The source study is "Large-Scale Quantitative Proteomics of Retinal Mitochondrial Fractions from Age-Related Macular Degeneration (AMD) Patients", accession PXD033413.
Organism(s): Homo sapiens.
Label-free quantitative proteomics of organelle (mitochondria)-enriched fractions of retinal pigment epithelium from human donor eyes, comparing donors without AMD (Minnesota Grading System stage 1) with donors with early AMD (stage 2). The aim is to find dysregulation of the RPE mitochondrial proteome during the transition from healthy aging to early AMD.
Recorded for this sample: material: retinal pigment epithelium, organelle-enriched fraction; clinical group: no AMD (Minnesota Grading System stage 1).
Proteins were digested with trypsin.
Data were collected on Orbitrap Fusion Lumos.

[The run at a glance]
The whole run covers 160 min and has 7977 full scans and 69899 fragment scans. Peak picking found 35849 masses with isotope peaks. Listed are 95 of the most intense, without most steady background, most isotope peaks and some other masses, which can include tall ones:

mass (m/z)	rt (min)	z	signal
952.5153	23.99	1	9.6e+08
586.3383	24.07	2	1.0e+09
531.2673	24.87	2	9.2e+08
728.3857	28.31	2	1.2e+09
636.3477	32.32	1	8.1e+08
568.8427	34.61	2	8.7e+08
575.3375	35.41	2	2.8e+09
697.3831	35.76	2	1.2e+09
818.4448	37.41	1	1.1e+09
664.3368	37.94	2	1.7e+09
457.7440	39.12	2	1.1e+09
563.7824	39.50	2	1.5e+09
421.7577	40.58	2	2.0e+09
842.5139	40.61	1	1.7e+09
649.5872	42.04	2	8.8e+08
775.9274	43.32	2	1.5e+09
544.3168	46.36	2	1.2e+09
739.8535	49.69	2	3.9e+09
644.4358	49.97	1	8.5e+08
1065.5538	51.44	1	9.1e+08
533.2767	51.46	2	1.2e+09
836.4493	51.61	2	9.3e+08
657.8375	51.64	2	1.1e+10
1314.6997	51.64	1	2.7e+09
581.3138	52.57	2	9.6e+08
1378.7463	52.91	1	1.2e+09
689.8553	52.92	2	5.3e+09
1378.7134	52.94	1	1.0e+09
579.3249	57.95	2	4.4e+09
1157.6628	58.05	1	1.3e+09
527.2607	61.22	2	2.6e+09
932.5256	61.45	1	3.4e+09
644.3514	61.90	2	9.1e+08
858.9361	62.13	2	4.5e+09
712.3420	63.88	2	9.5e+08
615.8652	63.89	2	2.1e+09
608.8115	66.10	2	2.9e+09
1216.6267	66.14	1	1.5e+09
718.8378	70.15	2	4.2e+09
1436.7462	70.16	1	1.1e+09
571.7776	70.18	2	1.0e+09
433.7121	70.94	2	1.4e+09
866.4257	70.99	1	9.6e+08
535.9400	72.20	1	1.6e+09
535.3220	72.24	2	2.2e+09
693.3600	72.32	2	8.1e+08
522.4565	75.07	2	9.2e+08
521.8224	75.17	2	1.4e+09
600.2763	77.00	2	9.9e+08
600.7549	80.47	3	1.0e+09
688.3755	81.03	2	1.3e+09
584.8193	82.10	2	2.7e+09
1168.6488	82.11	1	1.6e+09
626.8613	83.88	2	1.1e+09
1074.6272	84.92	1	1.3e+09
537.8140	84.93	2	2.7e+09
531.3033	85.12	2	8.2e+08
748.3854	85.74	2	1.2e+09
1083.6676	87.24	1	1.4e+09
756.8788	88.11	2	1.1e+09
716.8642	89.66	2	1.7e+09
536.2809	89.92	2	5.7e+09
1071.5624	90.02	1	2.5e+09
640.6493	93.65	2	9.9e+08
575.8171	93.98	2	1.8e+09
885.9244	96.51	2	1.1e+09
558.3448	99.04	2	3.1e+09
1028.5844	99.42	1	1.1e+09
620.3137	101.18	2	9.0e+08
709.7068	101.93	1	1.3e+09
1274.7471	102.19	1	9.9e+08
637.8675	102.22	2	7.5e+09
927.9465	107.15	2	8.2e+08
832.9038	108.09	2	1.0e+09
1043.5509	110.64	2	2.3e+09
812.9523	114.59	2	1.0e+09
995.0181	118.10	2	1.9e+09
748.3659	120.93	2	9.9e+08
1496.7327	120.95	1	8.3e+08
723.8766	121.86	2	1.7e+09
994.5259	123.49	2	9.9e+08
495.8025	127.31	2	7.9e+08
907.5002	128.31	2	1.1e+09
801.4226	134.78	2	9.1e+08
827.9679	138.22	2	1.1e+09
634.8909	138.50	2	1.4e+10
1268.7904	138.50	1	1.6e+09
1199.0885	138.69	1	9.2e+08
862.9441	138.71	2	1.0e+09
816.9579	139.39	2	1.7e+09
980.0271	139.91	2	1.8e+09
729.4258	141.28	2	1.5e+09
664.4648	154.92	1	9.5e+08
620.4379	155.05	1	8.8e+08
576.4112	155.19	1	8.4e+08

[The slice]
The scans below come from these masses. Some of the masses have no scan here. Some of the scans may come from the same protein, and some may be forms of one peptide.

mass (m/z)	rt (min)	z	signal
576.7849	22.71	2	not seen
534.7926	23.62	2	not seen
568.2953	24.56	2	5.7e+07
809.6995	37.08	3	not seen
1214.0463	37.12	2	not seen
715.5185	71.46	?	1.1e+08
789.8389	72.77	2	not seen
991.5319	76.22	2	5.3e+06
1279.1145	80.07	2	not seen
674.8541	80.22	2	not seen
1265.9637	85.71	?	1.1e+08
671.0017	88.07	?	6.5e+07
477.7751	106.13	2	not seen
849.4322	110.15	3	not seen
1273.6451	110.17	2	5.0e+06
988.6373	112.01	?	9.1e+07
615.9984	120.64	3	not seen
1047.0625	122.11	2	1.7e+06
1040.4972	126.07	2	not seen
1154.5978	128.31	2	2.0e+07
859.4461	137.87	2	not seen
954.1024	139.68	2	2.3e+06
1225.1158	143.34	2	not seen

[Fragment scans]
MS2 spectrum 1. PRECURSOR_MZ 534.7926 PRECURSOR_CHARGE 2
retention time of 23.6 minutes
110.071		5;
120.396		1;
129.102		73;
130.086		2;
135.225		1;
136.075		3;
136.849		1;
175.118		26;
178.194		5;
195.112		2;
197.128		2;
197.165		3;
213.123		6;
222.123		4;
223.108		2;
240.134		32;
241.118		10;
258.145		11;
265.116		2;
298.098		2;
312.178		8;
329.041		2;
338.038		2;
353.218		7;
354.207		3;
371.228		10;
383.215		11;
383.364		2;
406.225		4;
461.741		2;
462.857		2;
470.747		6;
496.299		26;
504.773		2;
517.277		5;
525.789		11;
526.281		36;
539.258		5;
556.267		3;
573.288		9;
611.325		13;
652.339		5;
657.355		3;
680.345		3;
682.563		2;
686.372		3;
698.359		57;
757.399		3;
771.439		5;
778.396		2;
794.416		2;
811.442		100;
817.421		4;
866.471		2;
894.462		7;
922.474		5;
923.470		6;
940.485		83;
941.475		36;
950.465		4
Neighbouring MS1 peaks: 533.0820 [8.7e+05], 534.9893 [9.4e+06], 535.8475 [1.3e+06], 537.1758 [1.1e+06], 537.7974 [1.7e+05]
Candidates, best first:
#1 KELSDIAHR	99%
Peak annotations:
175.118  y1
312.178  y2
383.215  y3
496.299  y4
611.325  y5
698.359  y6
811.442  y7
406.225  y7^2
940.485  y8
470.747  y8^2
258.145  b2
371.228  b3
573.288  b5
686.372  b6
894.462  b8
680.345  y6-H2O
794.416  y7-NH3
922.474  y8-H2O
461.741  y8-H2O^2
240.134  b2-H2O
241.118  b2-NH3
353.218  b3-H2O
556.267  b5-NH3
866.471  a8
525.789  prec-H2O^2
526.281  prec-NH3^2
110.071  imm. H
923.470  y8-H2O 13C

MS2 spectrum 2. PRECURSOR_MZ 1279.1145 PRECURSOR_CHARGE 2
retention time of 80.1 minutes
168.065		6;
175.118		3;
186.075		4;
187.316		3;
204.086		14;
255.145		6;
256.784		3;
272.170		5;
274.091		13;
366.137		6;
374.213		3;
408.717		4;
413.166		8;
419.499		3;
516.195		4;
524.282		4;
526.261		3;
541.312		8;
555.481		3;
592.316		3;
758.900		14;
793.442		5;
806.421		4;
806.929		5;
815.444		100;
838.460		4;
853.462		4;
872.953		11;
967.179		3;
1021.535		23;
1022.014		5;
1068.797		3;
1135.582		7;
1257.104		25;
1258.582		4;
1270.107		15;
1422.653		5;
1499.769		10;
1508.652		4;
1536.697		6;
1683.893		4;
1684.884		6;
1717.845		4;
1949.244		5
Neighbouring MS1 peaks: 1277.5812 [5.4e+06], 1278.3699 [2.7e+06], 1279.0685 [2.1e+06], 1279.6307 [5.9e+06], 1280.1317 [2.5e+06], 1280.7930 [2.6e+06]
Candidates, best first:
#1 (pyro)-QLMC(cam)PAEDLPQRNPAGPSAPATPR	90%
Peak annotations:
175.118  y1
272.170  y2
541.312  y5
853.462  y9
1021.535  y11
1135.582  y12
758.900  y15^2
815.444  y16^2
872.953  y17^2
516.195  b4
1422.653  b12
1536.697  b13
255.145  y2-NH3
524.282  y5-NH3
1499.769  y15-NH3
806.929  y16-NH3^2
1270.107  prec-H2O^2
413.166  int. PAED

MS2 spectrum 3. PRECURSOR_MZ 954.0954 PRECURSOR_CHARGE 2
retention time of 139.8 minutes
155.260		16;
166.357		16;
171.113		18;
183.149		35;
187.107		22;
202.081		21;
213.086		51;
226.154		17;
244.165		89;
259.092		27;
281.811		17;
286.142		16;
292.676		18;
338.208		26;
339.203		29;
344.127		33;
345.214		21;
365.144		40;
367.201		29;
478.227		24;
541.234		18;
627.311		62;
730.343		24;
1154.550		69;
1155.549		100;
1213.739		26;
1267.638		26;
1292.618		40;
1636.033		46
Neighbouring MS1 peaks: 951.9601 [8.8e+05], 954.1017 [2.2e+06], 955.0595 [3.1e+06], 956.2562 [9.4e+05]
Candidates, best first:
#1 (pyro)-QILLPFRKPLIIFTPK	60%
#2 something unlisted	40%
Peak annotations:
244.165  y2
345.214  y3
338.208  b3
226.154  y2-H2O

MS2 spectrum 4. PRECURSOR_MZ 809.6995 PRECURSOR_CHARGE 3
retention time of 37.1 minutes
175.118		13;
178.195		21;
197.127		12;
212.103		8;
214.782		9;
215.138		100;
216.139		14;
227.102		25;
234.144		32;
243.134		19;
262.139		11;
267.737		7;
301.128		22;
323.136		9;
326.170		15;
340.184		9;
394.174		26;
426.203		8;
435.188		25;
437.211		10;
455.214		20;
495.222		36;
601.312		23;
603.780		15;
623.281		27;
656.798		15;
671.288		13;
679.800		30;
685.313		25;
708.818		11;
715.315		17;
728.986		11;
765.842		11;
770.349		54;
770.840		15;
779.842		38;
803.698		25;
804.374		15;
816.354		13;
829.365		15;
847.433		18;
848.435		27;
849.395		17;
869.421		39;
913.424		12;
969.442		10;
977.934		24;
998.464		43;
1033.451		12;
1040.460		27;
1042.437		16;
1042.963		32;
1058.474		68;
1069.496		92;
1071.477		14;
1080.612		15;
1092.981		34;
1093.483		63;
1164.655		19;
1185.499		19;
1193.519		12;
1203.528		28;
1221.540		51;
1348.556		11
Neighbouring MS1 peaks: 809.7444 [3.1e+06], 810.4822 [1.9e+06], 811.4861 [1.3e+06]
Candidates, best first:
#1 ELTEEQGRDYHAEVFQTC(cam)SK	99%
Peak annotations:
234.144  y2
394.174  y3
495.222  y4
623.281  y5
770.349  y6
869.421  y7
998.464  y8
1069.496  y9
603.780  y10^2
685.313  y11^2
849.395  y14^2
913.424  y15^2
977.934  y16^2
1092.981  y18^2
728.986  y18^3
243.134  b2
1058.474  b9
1221.540  b10
679.800  b11^2
715.315  b12^2
779.842  b13^2
829.365  b14^2
426.203  y7-H2O^2
1033.451  y17-H2O^2
326.170  b3-H2O
455.214  b4-H2O
1040.460  b9-H2O
1203.528  b10-H2O
671.288  b11-NH3^2
770.840  b13-H2O^2
215.138  a2
803.698  prec-H2O^3
301.128  int. YH
437.211  int. HAEV
1093.483  y18^2 13C

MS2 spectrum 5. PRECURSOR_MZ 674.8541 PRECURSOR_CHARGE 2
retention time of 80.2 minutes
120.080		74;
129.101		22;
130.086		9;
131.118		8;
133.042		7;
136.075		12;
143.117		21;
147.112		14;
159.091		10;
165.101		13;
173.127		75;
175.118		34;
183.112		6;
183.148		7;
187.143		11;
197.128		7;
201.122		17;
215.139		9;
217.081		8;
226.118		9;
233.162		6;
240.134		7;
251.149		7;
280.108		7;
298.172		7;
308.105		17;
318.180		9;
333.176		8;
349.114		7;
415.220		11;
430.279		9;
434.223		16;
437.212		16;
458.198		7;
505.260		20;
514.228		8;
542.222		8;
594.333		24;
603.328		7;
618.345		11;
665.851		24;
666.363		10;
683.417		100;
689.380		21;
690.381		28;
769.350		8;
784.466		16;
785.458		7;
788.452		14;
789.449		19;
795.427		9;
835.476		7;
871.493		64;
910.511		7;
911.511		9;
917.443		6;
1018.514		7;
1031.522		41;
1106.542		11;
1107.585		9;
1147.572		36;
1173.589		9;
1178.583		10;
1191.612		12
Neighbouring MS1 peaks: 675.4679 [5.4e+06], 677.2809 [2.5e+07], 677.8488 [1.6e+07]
Candidates, best first:
#1 GLFC(cam)STPGVALAR	99%
Peak annotations:
175.118  y1
430.279  y4
683.417  y7
784.466  y8
871.493  y9
1031.522  y10
1178.583  y11
318.180  b3
143.117  a2
665.851  prec-H2O^2
349.114  int. C(cam)ST
120.080  imm. F
133.042  imm. C(cam)

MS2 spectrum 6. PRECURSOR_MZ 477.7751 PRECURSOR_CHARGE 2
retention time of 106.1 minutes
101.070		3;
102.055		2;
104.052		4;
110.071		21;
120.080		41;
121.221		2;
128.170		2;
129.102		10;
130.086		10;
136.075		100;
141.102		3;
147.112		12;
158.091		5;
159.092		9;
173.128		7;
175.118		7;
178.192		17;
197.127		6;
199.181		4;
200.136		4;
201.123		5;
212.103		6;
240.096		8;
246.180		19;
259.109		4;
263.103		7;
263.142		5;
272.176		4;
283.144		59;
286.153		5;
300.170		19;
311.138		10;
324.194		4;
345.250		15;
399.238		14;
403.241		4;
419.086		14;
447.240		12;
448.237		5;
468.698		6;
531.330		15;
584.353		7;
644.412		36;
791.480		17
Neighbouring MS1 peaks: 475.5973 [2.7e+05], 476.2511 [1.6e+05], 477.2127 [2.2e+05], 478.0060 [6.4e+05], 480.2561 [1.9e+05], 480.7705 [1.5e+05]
Candidates, best first:
#1 YFLWVVK	99%
Peak annotations:
147.112  y1
246.180  y2
345.250  y3
531.330  y4
644.412  y5
791.480  y6
311.138  b2
129.102  y1-H2O
130.086  y1-NH3
283.144  a2
272.176  int. LW-CO
286.153  int. WV
300.170  int. LW
399.238  int. LWV
447.240  int. FLW
120.080  imm. F
136.075  imm. Y
159.092  imm. W

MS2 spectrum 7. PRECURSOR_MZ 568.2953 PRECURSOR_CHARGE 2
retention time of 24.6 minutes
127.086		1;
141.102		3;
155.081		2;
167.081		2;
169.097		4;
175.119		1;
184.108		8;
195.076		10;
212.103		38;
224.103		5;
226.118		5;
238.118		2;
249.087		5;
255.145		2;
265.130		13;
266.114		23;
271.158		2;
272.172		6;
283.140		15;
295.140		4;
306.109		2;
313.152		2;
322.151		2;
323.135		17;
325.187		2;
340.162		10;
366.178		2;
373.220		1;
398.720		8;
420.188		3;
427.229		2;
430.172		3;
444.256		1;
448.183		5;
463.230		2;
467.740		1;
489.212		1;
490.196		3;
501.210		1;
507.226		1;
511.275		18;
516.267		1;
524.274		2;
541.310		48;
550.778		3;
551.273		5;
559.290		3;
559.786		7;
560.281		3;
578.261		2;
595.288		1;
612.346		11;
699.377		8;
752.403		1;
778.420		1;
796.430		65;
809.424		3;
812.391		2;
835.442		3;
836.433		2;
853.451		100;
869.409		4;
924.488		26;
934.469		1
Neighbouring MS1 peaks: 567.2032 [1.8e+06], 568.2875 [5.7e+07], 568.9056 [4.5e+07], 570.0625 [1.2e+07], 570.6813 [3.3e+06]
Relative to scan 2, this peptide measures about 1421.64 Da lighter. Shared peaks include scan 2's y1, y2, y5 and y9.
Candidates, best first:
#1 NPAGPSAPATPR	99%
Peak annotations:
175.119  y1
272.172  y2
373.220  y3
444.256  y4
541.310  y5
612.346  y6
699.377  y7
796.430  y8
398.720  y8^2
853.451  y9
427.229  y9^2
924.488  y10
511.275  y11^2
212.103  b2
283.140  b3
340.162  b4
595.288  b7
778.420  y8-H2O
835.442  y9-H2O
836.433  y9-NH3
195.076  b2-NH3
265.130  b3-H2O
266.114  b3-NH3
322.151  b4-H2O
323.135  b4-NH3
420.188  b5-NH3
578.261  b7-NH3
184.108  a2
255.145  a3
559.290  prec-H2O^2
559.786  prec-NH3^2
127.086  int. GP-CO
141.102  int. PA-CO
155.081  int. GP
169.097  int. PA
226.118  int. PAG
313.152  int. AGPS

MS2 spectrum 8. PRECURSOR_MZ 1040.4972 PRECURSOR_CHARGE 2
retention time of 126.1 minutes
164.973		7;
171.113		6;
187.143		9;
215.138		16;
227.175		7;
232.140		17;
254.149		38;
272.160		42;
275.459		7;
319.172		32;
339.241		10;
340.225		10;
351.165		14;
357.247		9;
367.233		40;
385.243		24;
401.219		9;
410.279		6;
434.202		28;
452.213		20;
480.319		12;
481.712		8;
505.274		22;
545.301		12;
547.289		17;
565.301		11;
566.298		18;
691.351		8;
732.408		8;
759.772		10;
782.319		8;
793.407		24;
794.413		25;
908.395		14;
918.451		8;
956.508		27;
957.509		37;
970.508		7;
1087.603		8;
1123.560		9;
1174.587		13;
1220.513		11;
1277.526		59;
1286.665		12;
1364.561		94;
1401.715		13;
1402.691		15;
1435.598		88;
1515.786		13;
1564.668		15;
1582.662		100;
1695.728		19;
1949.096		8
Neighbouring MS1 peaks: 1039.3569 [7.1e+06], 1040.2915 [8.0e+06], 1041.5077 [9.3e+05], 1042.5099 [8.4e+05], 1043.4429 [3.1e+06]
Candidates, best first:
#1 IIGTLQNSAEFSEAFHC(cam)R	60%
#2 something unlisted	40%
Peak annotations:
1582.662  y13
1695.728  y14
227.175  b2
385.243  b4
1174.587  b11
1564.668  y13-H2O
367.233  b4-H2O
480.319  b5-H2O
357.247  a4
254.149  int. IGT-H2O
272.160  int. IGT

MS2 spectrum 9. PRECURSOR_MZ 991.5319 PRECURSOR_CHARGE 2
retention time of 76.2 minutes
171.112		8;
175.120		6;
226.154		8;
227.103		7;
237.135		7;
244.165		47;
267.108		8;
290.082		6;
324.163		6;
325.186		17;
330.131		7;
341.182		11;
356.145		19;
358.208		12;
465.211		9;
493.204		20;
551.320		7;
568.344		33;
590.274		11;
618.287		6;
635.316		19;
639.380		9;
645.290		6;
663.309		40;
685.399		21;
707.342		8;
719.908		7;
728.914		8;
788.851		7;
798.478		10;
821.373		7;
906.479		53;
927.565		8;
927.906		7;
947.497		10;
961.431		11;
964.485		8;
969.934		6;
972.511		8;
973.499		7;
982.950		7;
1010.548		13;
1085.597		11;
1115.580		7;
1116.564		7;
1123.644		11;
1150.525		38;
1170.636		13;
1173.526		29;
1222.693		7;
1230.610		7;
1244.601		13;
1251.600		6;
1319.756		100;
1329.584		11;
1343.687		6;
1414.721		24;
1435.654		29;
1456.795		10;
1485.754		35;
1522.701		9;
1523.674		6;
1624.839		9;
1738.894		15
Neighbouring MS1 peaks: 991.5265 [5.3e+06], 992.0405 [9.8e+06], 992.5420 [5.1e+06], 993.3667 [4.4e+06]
Candidates, best first:
#1 VAPEEHPVLLT(fo)EAPLNPK	85%
#2 something unlisted	15%
Peak annotations:
244.165  y2
358.208  y3
568.344  y5
639.380  y6
1010.548  y9
1123.644  y10
1222.693  y11
1319.756  y12
728.914  y13^2
906.479  y16^2
171.112  b2
663.309  b6
972.511  b9
1085.597  b10
1343.687  b12
1414.721  b13
1624.839  b15
1738.894  b16
226.154  y2-H2O
341.182  y3-NH3
551.320  y5-NH3
719.908  y13-H2O^2
645.290  b6-H2O
635.316  a6
227.103  int. PE
267.108  int. EH
325.186  int. PLN
330.131  int. T(fo)EA
356.145  int. PEE
493.204  int. PEEH

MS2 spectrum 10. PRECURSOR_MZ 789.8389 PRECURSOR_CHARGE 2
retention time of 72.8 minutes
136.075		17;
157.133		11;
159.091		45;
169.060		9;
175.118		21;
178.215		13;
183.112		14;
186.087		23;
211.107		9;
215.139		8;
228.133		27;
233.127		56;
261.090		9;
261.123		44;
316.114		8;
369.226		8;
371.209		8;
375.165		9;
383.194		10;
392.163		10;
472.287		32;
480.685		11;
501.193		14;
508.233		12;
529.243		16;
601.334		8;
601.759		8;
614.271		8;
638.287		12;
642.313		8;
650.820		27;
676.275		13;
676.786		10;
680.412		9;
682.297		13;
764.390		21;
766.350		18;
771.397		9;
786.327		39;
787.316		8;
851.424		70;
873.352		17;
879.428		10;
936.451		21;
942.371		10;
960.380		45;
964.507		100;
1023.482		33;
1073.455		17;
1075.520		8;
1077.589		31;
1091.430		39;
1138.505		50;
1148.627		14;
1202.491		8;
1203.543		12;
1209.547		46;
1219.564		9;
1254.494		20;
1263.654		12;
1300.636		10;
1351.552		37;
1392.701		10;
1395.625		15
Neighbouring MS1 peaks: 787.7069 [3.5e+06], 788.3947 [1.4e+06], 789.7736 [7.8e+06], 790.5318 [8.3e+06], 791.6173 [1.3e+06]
Candidates, best first:
#1 INPYMSSPC(cam)HIEM	99%
Peak annotations:
529.243  y4
786.327  y6
873.352  y7
960.380  y8
1091.430  y9
1254.494  y10
1351.552  y11
676.275  y11^2
228.133  b2
261.090  y2-H2O
942.371  y8-H2O
211.107  b2-NH3
375.165  int. NPY
392.163  int. PYM
508.233  int. PC(cam)HI
136.075  imm. Y

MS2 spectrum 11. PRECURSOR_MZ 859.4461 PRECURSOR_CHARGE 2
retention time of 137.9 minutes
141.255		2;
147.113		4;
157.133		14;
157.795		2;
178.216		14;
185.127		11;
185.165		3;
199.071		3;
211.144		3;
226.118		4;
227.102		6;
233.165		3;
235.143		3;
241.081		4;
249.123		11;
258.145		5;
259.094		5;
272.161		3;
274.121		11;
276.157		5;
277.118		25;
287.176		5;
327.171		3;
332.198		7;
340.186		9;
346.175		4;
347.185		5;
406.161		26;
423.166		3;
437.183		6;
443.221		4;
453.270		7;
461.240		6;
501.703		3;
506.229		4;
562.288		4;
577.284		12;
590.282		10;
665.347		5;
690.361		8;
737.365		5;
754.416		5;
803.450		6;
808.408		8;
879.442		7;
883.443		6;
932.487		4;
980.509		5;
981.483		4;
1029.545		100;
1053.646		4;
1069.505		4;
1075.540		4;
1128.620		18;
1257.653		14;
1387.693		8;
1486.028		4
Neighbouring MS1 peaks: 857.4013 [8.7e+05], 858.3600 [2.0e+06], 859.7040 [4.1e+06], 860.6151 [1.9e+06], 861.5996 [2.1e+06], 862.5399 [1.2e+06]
Candidates, best first:
#1 ALFEEVPELLTEAEK	99%
Peak annotations:
147.113  y1
276.157  y2
577.284  y5
690.361  y6
803.450  y7
932.487  y8
1029.545  y9
1128.620  y10
1257.653  y11
185.127  b2
332.198  b3
461.240  b4
590.282  b5
258.145  y2-H2O
443.221  b4-H2O
157.133  a2
562.288  a5
227.102  int. PE
241.081  int. EE-H2O
249.123  int. FE-CO
259.094  int. EE
277.118  int. FE
340.186  int. PEL
406.161  int. FEE
453.270  int. PELL

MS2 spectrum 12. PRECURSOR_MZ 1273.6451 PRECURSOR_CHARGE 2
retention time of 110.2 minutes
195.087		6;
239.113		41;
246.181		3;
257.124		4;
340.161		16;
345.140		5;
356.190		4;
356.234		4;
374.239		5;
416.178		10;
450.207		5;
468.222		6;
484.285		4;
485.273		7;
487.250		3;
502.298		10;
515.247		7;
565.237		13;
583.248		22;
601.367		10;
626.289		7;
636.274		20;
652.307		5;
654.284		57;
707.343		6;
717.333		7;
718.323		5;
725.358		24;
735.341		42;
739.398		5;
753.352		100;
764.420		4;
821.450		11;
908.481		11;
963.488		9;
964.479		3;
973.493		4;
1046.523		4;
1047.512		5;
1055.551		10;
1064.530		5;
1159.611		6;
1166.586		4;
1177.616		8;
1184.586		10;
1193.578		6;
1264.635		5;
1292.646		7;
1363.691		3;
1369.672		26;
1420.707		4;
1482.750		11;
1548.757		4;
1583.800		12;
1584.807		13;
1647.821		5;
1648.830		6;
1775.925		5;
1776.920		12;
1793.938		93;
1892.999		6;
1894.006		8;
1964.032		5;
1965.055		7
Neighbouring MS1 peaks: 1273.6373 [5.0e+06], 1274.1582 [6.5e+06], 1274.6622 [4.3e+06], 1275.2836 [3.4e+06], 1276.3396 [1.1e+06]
Candidates, best first:
#1 THTQDAVPLTLGQEFSGYVQQVK	99%
Peak annotations:
246.181  y2
374.239  y3
502.298  y4
601.367  y5
764.420  y6
821.450  y7
908.481  y8
1055.551  y9
1184.586  y10
1369.672  y12
1482.750  y13
1583.800  y14
1793.938  y16
1892.999  y17
1964.032  y18
239.113  b2
340.161  b3
468.222  b4
583.248  b5
654.284  b6
753.352  b7
963.488  b9
1064.530  b10
1177.616  b11
484.285  y4-H2O
485.273  y4-NH3
1166.586  y10-H2O
1775.925  y16-H2O
1776.920  y16-NH3
450.207  b4-H2O
565.237  b5-H2O
636.274  b6-H2O
735.341  b7-H2O
1046.523  b10-H2O
1047.512  b10-NH3
1159.611  b11-H2O
626.289  a6
725.358  a7
1264.635  prec-H2O^2
257.124  int. QQ
345.140  int. TQD
356.190  int. VQQ
416.178  int. TQDA
1584.807  y14 13C
1894.006  y17 13C

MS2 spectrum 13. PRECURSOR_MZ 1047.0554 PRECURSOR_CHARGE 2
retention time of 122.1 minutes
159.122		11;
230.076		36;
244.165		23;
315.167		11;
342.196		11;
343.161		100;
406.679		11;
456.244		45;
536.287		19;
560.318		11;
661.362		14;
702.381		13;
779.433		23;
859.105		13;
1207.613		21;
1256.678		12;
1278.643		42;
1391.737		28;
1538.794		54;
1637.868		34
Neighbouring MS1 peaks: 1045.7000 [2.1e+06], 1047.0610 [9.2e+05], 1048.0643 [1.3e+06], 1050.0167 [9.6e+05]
Candidates, best first:
#1 NDLIVFLADQNAPYFKPK	99%
Peak annotations:
244.165  y2
1207.613  y10
1278.643  y11
1391.737  y12
1538.794  y13
1637.868  y14
230.076  b2
343.161  b3
456.244  b4
702.381  b6
315.167  a3
536.287  int. PYFK

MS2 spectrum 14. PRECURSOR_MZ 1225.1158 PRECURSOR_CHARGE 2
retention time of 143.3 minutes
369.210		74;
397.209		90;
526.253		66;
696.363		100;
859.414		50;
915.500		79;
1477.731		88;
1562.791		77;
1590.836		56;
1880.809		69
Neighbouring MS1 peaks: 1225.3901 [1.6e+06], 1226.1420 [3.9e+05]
Candidates, best first:
#1 (pyro)-ETAIELGYLTAEQFDEWVKPK	35%
#2 something unlisted	65%
Peak annotations:
1477.731  y12
1590.836  y13
397.209  b4
526.253  b5
696.363  b7
859.414  b8

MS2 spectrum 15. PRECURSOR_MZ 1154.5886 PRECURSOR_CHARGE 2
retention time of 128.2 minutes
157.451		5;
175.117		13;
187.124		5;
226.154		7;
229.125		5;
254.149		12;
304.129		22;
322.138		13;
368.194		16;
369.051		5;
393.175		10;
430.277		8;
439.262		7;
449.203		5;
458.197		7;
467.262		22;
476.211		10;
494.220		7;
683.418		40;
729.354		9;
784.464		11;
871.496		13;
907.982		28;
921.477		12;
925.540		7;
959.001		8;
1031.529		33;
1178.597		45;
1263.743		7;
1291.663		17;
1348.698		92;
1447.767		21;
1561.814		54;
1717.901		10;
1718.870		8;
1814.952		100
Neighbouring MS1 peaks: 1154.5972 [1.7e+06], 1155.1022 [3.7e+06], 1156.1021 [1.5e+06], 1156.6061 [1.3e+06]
Against scan 5, this peptide measures about 959.47 Da heavier. Shared peaks include that scan's y1, y4, y7, y8, y9, y10 and y11.
Candidates, best first:
#1 SSFATPGVNVGLFC(cam)STPGVALAR	99%
Peak annotations:
175.117  y1
430.277  y4
683.418  y7
784.464  y8
871.496  y9
1031.529  y10
1178.597  y11
1291.663  y12
1348.698  y13
1447.767  y14
1561.814  y15
1717.901  y17
1814.952  y18
907.982  y18^2
322.138  b3
393.175  b4
494.220  b5
304.129  b3-H2O
476.211  b5-H2O
729.354  b8-H2O
254.149  int. PGV
368.194  int. PGVN
467.262  int. PGVNV

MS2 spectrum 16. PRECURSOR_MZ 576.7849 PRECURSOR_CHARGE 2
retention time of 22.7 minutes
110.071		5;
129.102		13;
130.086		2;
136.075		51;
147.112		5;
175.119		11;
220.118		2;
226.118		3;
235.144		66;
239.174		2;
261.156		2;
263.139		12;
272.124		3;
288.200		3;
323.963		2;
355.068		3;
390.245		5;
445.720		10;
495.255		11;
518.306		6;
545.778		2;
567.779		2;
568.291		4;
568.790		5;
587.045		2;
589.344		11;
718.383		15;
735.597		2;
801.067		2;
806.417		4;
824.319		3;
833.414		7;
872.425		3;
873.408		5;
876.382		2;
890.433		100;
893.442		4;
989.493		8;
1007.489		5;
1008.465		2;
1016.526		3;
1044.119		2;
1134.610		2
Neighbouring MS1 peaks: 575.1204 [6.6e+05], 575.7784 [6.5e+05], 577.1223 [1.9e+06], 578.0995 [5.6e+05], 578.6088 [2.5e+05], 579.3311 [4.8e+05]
Candidates, best first:
#1 YVGDEAQSKR	99%
Peak annotations:
175.119  y1
390.245  y3
518.306  y4
589.344  y5
718.383  y6
833.414  y7
890.433  y8
445.720  y8^2
989.493  y9
495.255  y9^2
263.139  b2
872.425  y8-H2O
873.408  y8-NH3
235.144  a2
567.779  prec-H2O^2
272.124  int. VGD
136.075  imm. Y

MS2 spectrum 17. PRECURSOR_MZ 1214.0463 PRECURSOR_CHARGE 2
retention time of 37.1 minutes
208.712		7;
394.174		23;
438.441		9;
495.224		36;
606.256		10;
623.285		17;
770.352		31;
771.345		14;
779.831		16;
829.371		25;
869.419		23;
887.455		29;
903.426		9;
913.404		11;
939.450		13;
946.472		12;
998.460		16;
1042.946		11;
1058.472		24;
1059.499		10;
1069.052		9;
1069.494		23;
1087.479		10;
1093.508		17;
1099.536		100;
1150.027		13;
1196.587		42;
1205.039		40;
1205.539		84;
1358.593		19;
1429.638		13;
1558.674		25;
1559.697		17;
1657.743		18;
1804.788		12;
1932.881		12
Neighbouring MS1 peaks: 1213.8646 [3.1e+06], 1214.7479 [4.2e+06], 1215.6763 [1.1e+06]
Same neutral mass as scan 4, at another charge and at about the same time. The peaks in common include that scan's y3, y4, y5, y6, y7, y8, y9 and y15^2.
Candidates, best first:
#1 ELTEEQGRDYHAEVFQTC(cam)SK	90%
Peak annotations:
394.174  y3
495.224  y4
623.285  y5
770.352  y6
869.419  y7
998.460  y8
1069.494  y9
913.404  y15^2
1058.472  b9
1358.593  b11
1429.638  b12
1558.674  b13
779.831  b13^2
1657.743  b14
829.371  b14^2
1804.788  b15
1932.881  b16
606.256  y5-NH3
1205.039  prec-H2O^2
1205.539  prec-NH3^2

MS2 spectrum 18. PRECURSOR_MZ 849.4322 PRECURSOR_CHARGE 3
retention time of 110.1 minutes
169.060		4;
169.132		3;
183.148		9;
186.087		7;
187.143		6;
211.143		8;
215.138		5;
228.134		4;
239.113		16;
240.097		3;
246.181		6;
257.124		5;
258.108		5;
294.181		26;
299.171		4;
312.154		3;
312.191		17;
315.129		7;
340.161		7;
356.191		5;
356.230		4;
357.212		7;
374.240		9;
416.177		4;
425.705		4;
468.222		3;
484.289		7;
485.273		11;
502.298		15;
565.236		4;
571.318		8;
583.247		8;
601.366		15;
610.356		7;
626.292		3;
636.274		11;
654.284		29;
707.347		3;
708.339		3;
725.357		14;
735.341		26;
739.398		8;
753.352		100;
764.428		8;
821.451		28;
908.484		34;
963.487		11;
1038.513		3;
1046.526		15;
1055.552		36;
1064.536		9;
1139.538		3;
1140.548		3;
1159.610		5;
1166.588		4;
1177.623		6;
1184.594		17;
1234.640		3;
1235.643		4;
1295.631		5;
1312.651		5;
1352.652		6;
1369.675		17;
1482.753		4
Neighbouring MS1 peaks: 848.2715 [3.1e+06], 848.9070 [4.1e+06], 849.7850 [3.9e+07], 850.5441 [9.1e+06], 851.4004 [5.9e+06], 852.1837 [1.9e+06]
Same neutral mass as scan 12, in a different charge state and at about the same time. Recurring here: scan 12's y5, y6, y7, y8, y9, y10, y12 and y13.
Candidates, best first:
#1 THTQDAVPLTLGQEFSGYVQQVK	99%
Peak annotations:
246.181  y2
374.240  y3
502.298  y4
601.366  y5
764.428  y6
821.451  y7
908.484  y8
1055.552  y9
1184.594  y10
1312.651  y11
1369.675  y12
1482.753  y13
239.113  b2
340.161  b3
468.222  b4
583.247  b5
654.284  b6
753.352  b7
425.705  b8^2
963.487  b9
1064.536  b10
1177.623  b11
1234.640  b12
356.230  y3-H2O
357.212  y3-NH3
484.289  y4-H2O
485.273  y4-NH3
1166.588  y10-H2O
1295.631  y11-NH3
1352.652  y12-NH3
565.236  b5-H2O
636.274  b6-H2O
735.341  b7-H2O
1046.526  b10-H2O
1159.610  b11-H2O
626.292  a6
725.357  a7
183.148  int. PL-CO
186.087  int. GQ
187.143  int. LT-CO
211.143  int. PL
215.138  int. LT
228.134  int. VQ
240.097  int. QE-H2O
257.124  int. QQ
258.108  int. QE
294.181  int. PLT-H2O
299.171  int. LGQ
312.191  int. PLT
315.129  int. QDA
356.191  int. VQQ
416.177  int. TQDA
610.356  int. PLTLGQ
1235.643  b12 13C

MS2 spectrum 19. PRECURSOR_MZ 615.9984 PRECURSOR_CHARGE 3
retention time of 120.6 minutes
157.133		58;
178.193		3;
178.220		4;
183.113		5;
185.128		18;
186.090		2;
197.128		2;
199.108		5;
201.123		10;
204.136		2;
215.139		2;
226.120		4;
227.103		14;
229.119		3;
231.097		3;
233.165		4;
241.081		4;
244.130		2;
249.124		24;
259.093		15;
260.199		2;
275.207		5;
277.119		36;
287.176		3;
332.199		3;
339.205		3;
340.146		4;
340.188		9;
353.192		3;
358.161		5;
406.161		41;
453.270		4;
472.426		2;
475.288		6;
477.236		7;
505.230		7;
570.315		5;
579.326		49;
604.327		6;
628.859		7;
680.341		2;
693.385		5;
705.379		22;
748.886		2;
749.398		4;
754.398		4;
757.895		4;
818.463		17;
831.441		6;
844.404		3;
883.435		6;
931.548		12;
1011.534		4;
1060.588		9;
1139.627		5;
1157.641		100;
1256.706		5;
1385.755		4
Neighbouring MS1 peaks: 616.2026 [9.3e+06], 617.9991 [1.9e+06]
Against scan 11, the neutral mass is about 128.10 Da heavier. Recurring here: that scan's b2 and b3. Moved by the same mass: scan 11's y1 to 275.207 (y2 here), y5 to 705.379 (y6 here), y6 to 818.463 (y7 here), y7 to 931.548 (y8 here), y8 to 1060.588 (y9 here).
Candidates, best first:
#1 ALFEEVPELLTEAEKK	99%
Peak annotations:
275.207  y2
475.288  y4
604.327  y5
705.379  y6
353.192  y6^2
818.463  y7
931.548  y8
1060.588  y9
1157.641  y10
579.326  y10^2
1256.706  y11
628.859  y11^2
1385.755  y12
693.385  y12^2
757.895  y13^2
831.441  y14^2
185.128  b2
332.199  b3
1139.627  y10-H2O
570.315  y10-H2O^2
157.133  a2
197.128  int. VP
199.108  int. PE-CO
201.123  int. EV-CO
215.139  int. LT
227.103  int. PE
229.119  int. EV
231.097  int. TE
241.081  int. EE-H2O
249.124  int. FE-CO
259.093  int. EE
277.119  int. FE
340.188  int. PEL
358.161  int. EEV
406.161  int. FEE
453.270  int. PELL
505.230  int. FEEV

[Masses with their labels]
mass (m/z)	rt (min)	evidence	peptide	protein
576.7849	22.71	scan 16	YVGDEAQSKR	ACTB (or a close relative)
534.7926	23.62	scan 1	KELSDIAHR	ALDOA
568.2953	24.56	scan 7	NPAGPSAPATPR	SLC6A13
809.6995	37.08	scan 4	ELTEEQGRDYHAEVFQTC(cam)SK	ECHDC3
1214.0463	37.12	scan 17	ELTEEQGRDYHAEVFQTC(cam)SK	ECHDC3
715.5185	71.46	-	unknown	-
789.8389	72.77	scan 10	INPYMSSPC(cam)HIEM	RPL17
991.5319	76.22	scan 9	VAPEEHPVLLT(fo)EAPLNPK	ACTB (or a close relative)
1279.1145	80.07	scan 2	(pyro)-QLMC(cam)PAEDLPQRNPAGPSAPATPR	SLC6A13
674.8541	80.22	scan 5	GLFC(cam)STPGVALAR	ECHDC3
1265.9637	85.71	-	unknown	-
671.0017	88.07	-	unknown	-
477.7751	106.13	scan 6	YFLWVVK	GRB2
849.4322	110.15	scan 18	THTQDAVPLTLGQEFSGYVQQVK	FH
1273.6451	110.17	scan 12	THTQDAVPLTLGQEFSGYVQQVK	FH
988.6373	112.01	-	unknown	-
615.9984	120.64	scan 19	ALFEEVPELLTEAEKK	ATIC
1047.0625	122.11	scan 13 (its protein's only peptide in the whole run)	NDLIVFLADQNAPYFKPK	ITFG1 (rests on one peptide)
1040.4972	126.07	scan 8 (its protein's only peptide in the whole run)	IIGTLQNSAEFSEAFHC(cam)R (uncertain)	MME, if the peptide is right (rests on one peptide)
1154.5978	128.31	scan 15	SSFATPGVNVGLFC(cam)STPGVALAR	ECHDC3
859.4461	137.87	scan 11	ALFEEVPELLTEAEK	ATIC
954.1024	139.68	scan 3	(pyro)-QILLPFRKPLIIFTPK (uncertain)	OGDH (or a close relative), if the peptide is right
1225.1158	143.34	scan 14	(pyro)-ETAIELGYLTAEQFDEWVKPK (only a guess)	FH, if the peptide is right

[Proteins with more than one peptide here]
- Scans 2 and 7: 2 peptides of Sodium- and chloride-dependent GABA transporter 2 (SLC6A13, Q9NSD5). These scans cover residues 566-589 of its 602 residues.
- Scans 4, 5, 15 and 17: 3 peptides of Enoyl-CoA hydratase domain-containing protein 3, mitochondrial (ECHDC3, Q96DC8). These scans cover residues 111-130 and 170-192 of its 303 residues.
- Scans 9 and 16: 2 peptides of Actin, cytoplasmic 1 (ACTB, P60709). These scans cover residues 53-62 and 96-113 of its 375 residues. Each could also come from a close relative.
- Scans 11 and 19: 2 peptides of Bifunctional purine biosynthesis protein ATIC (ATIC, P31939). These scans cover residues 510-525 of its 592 residues.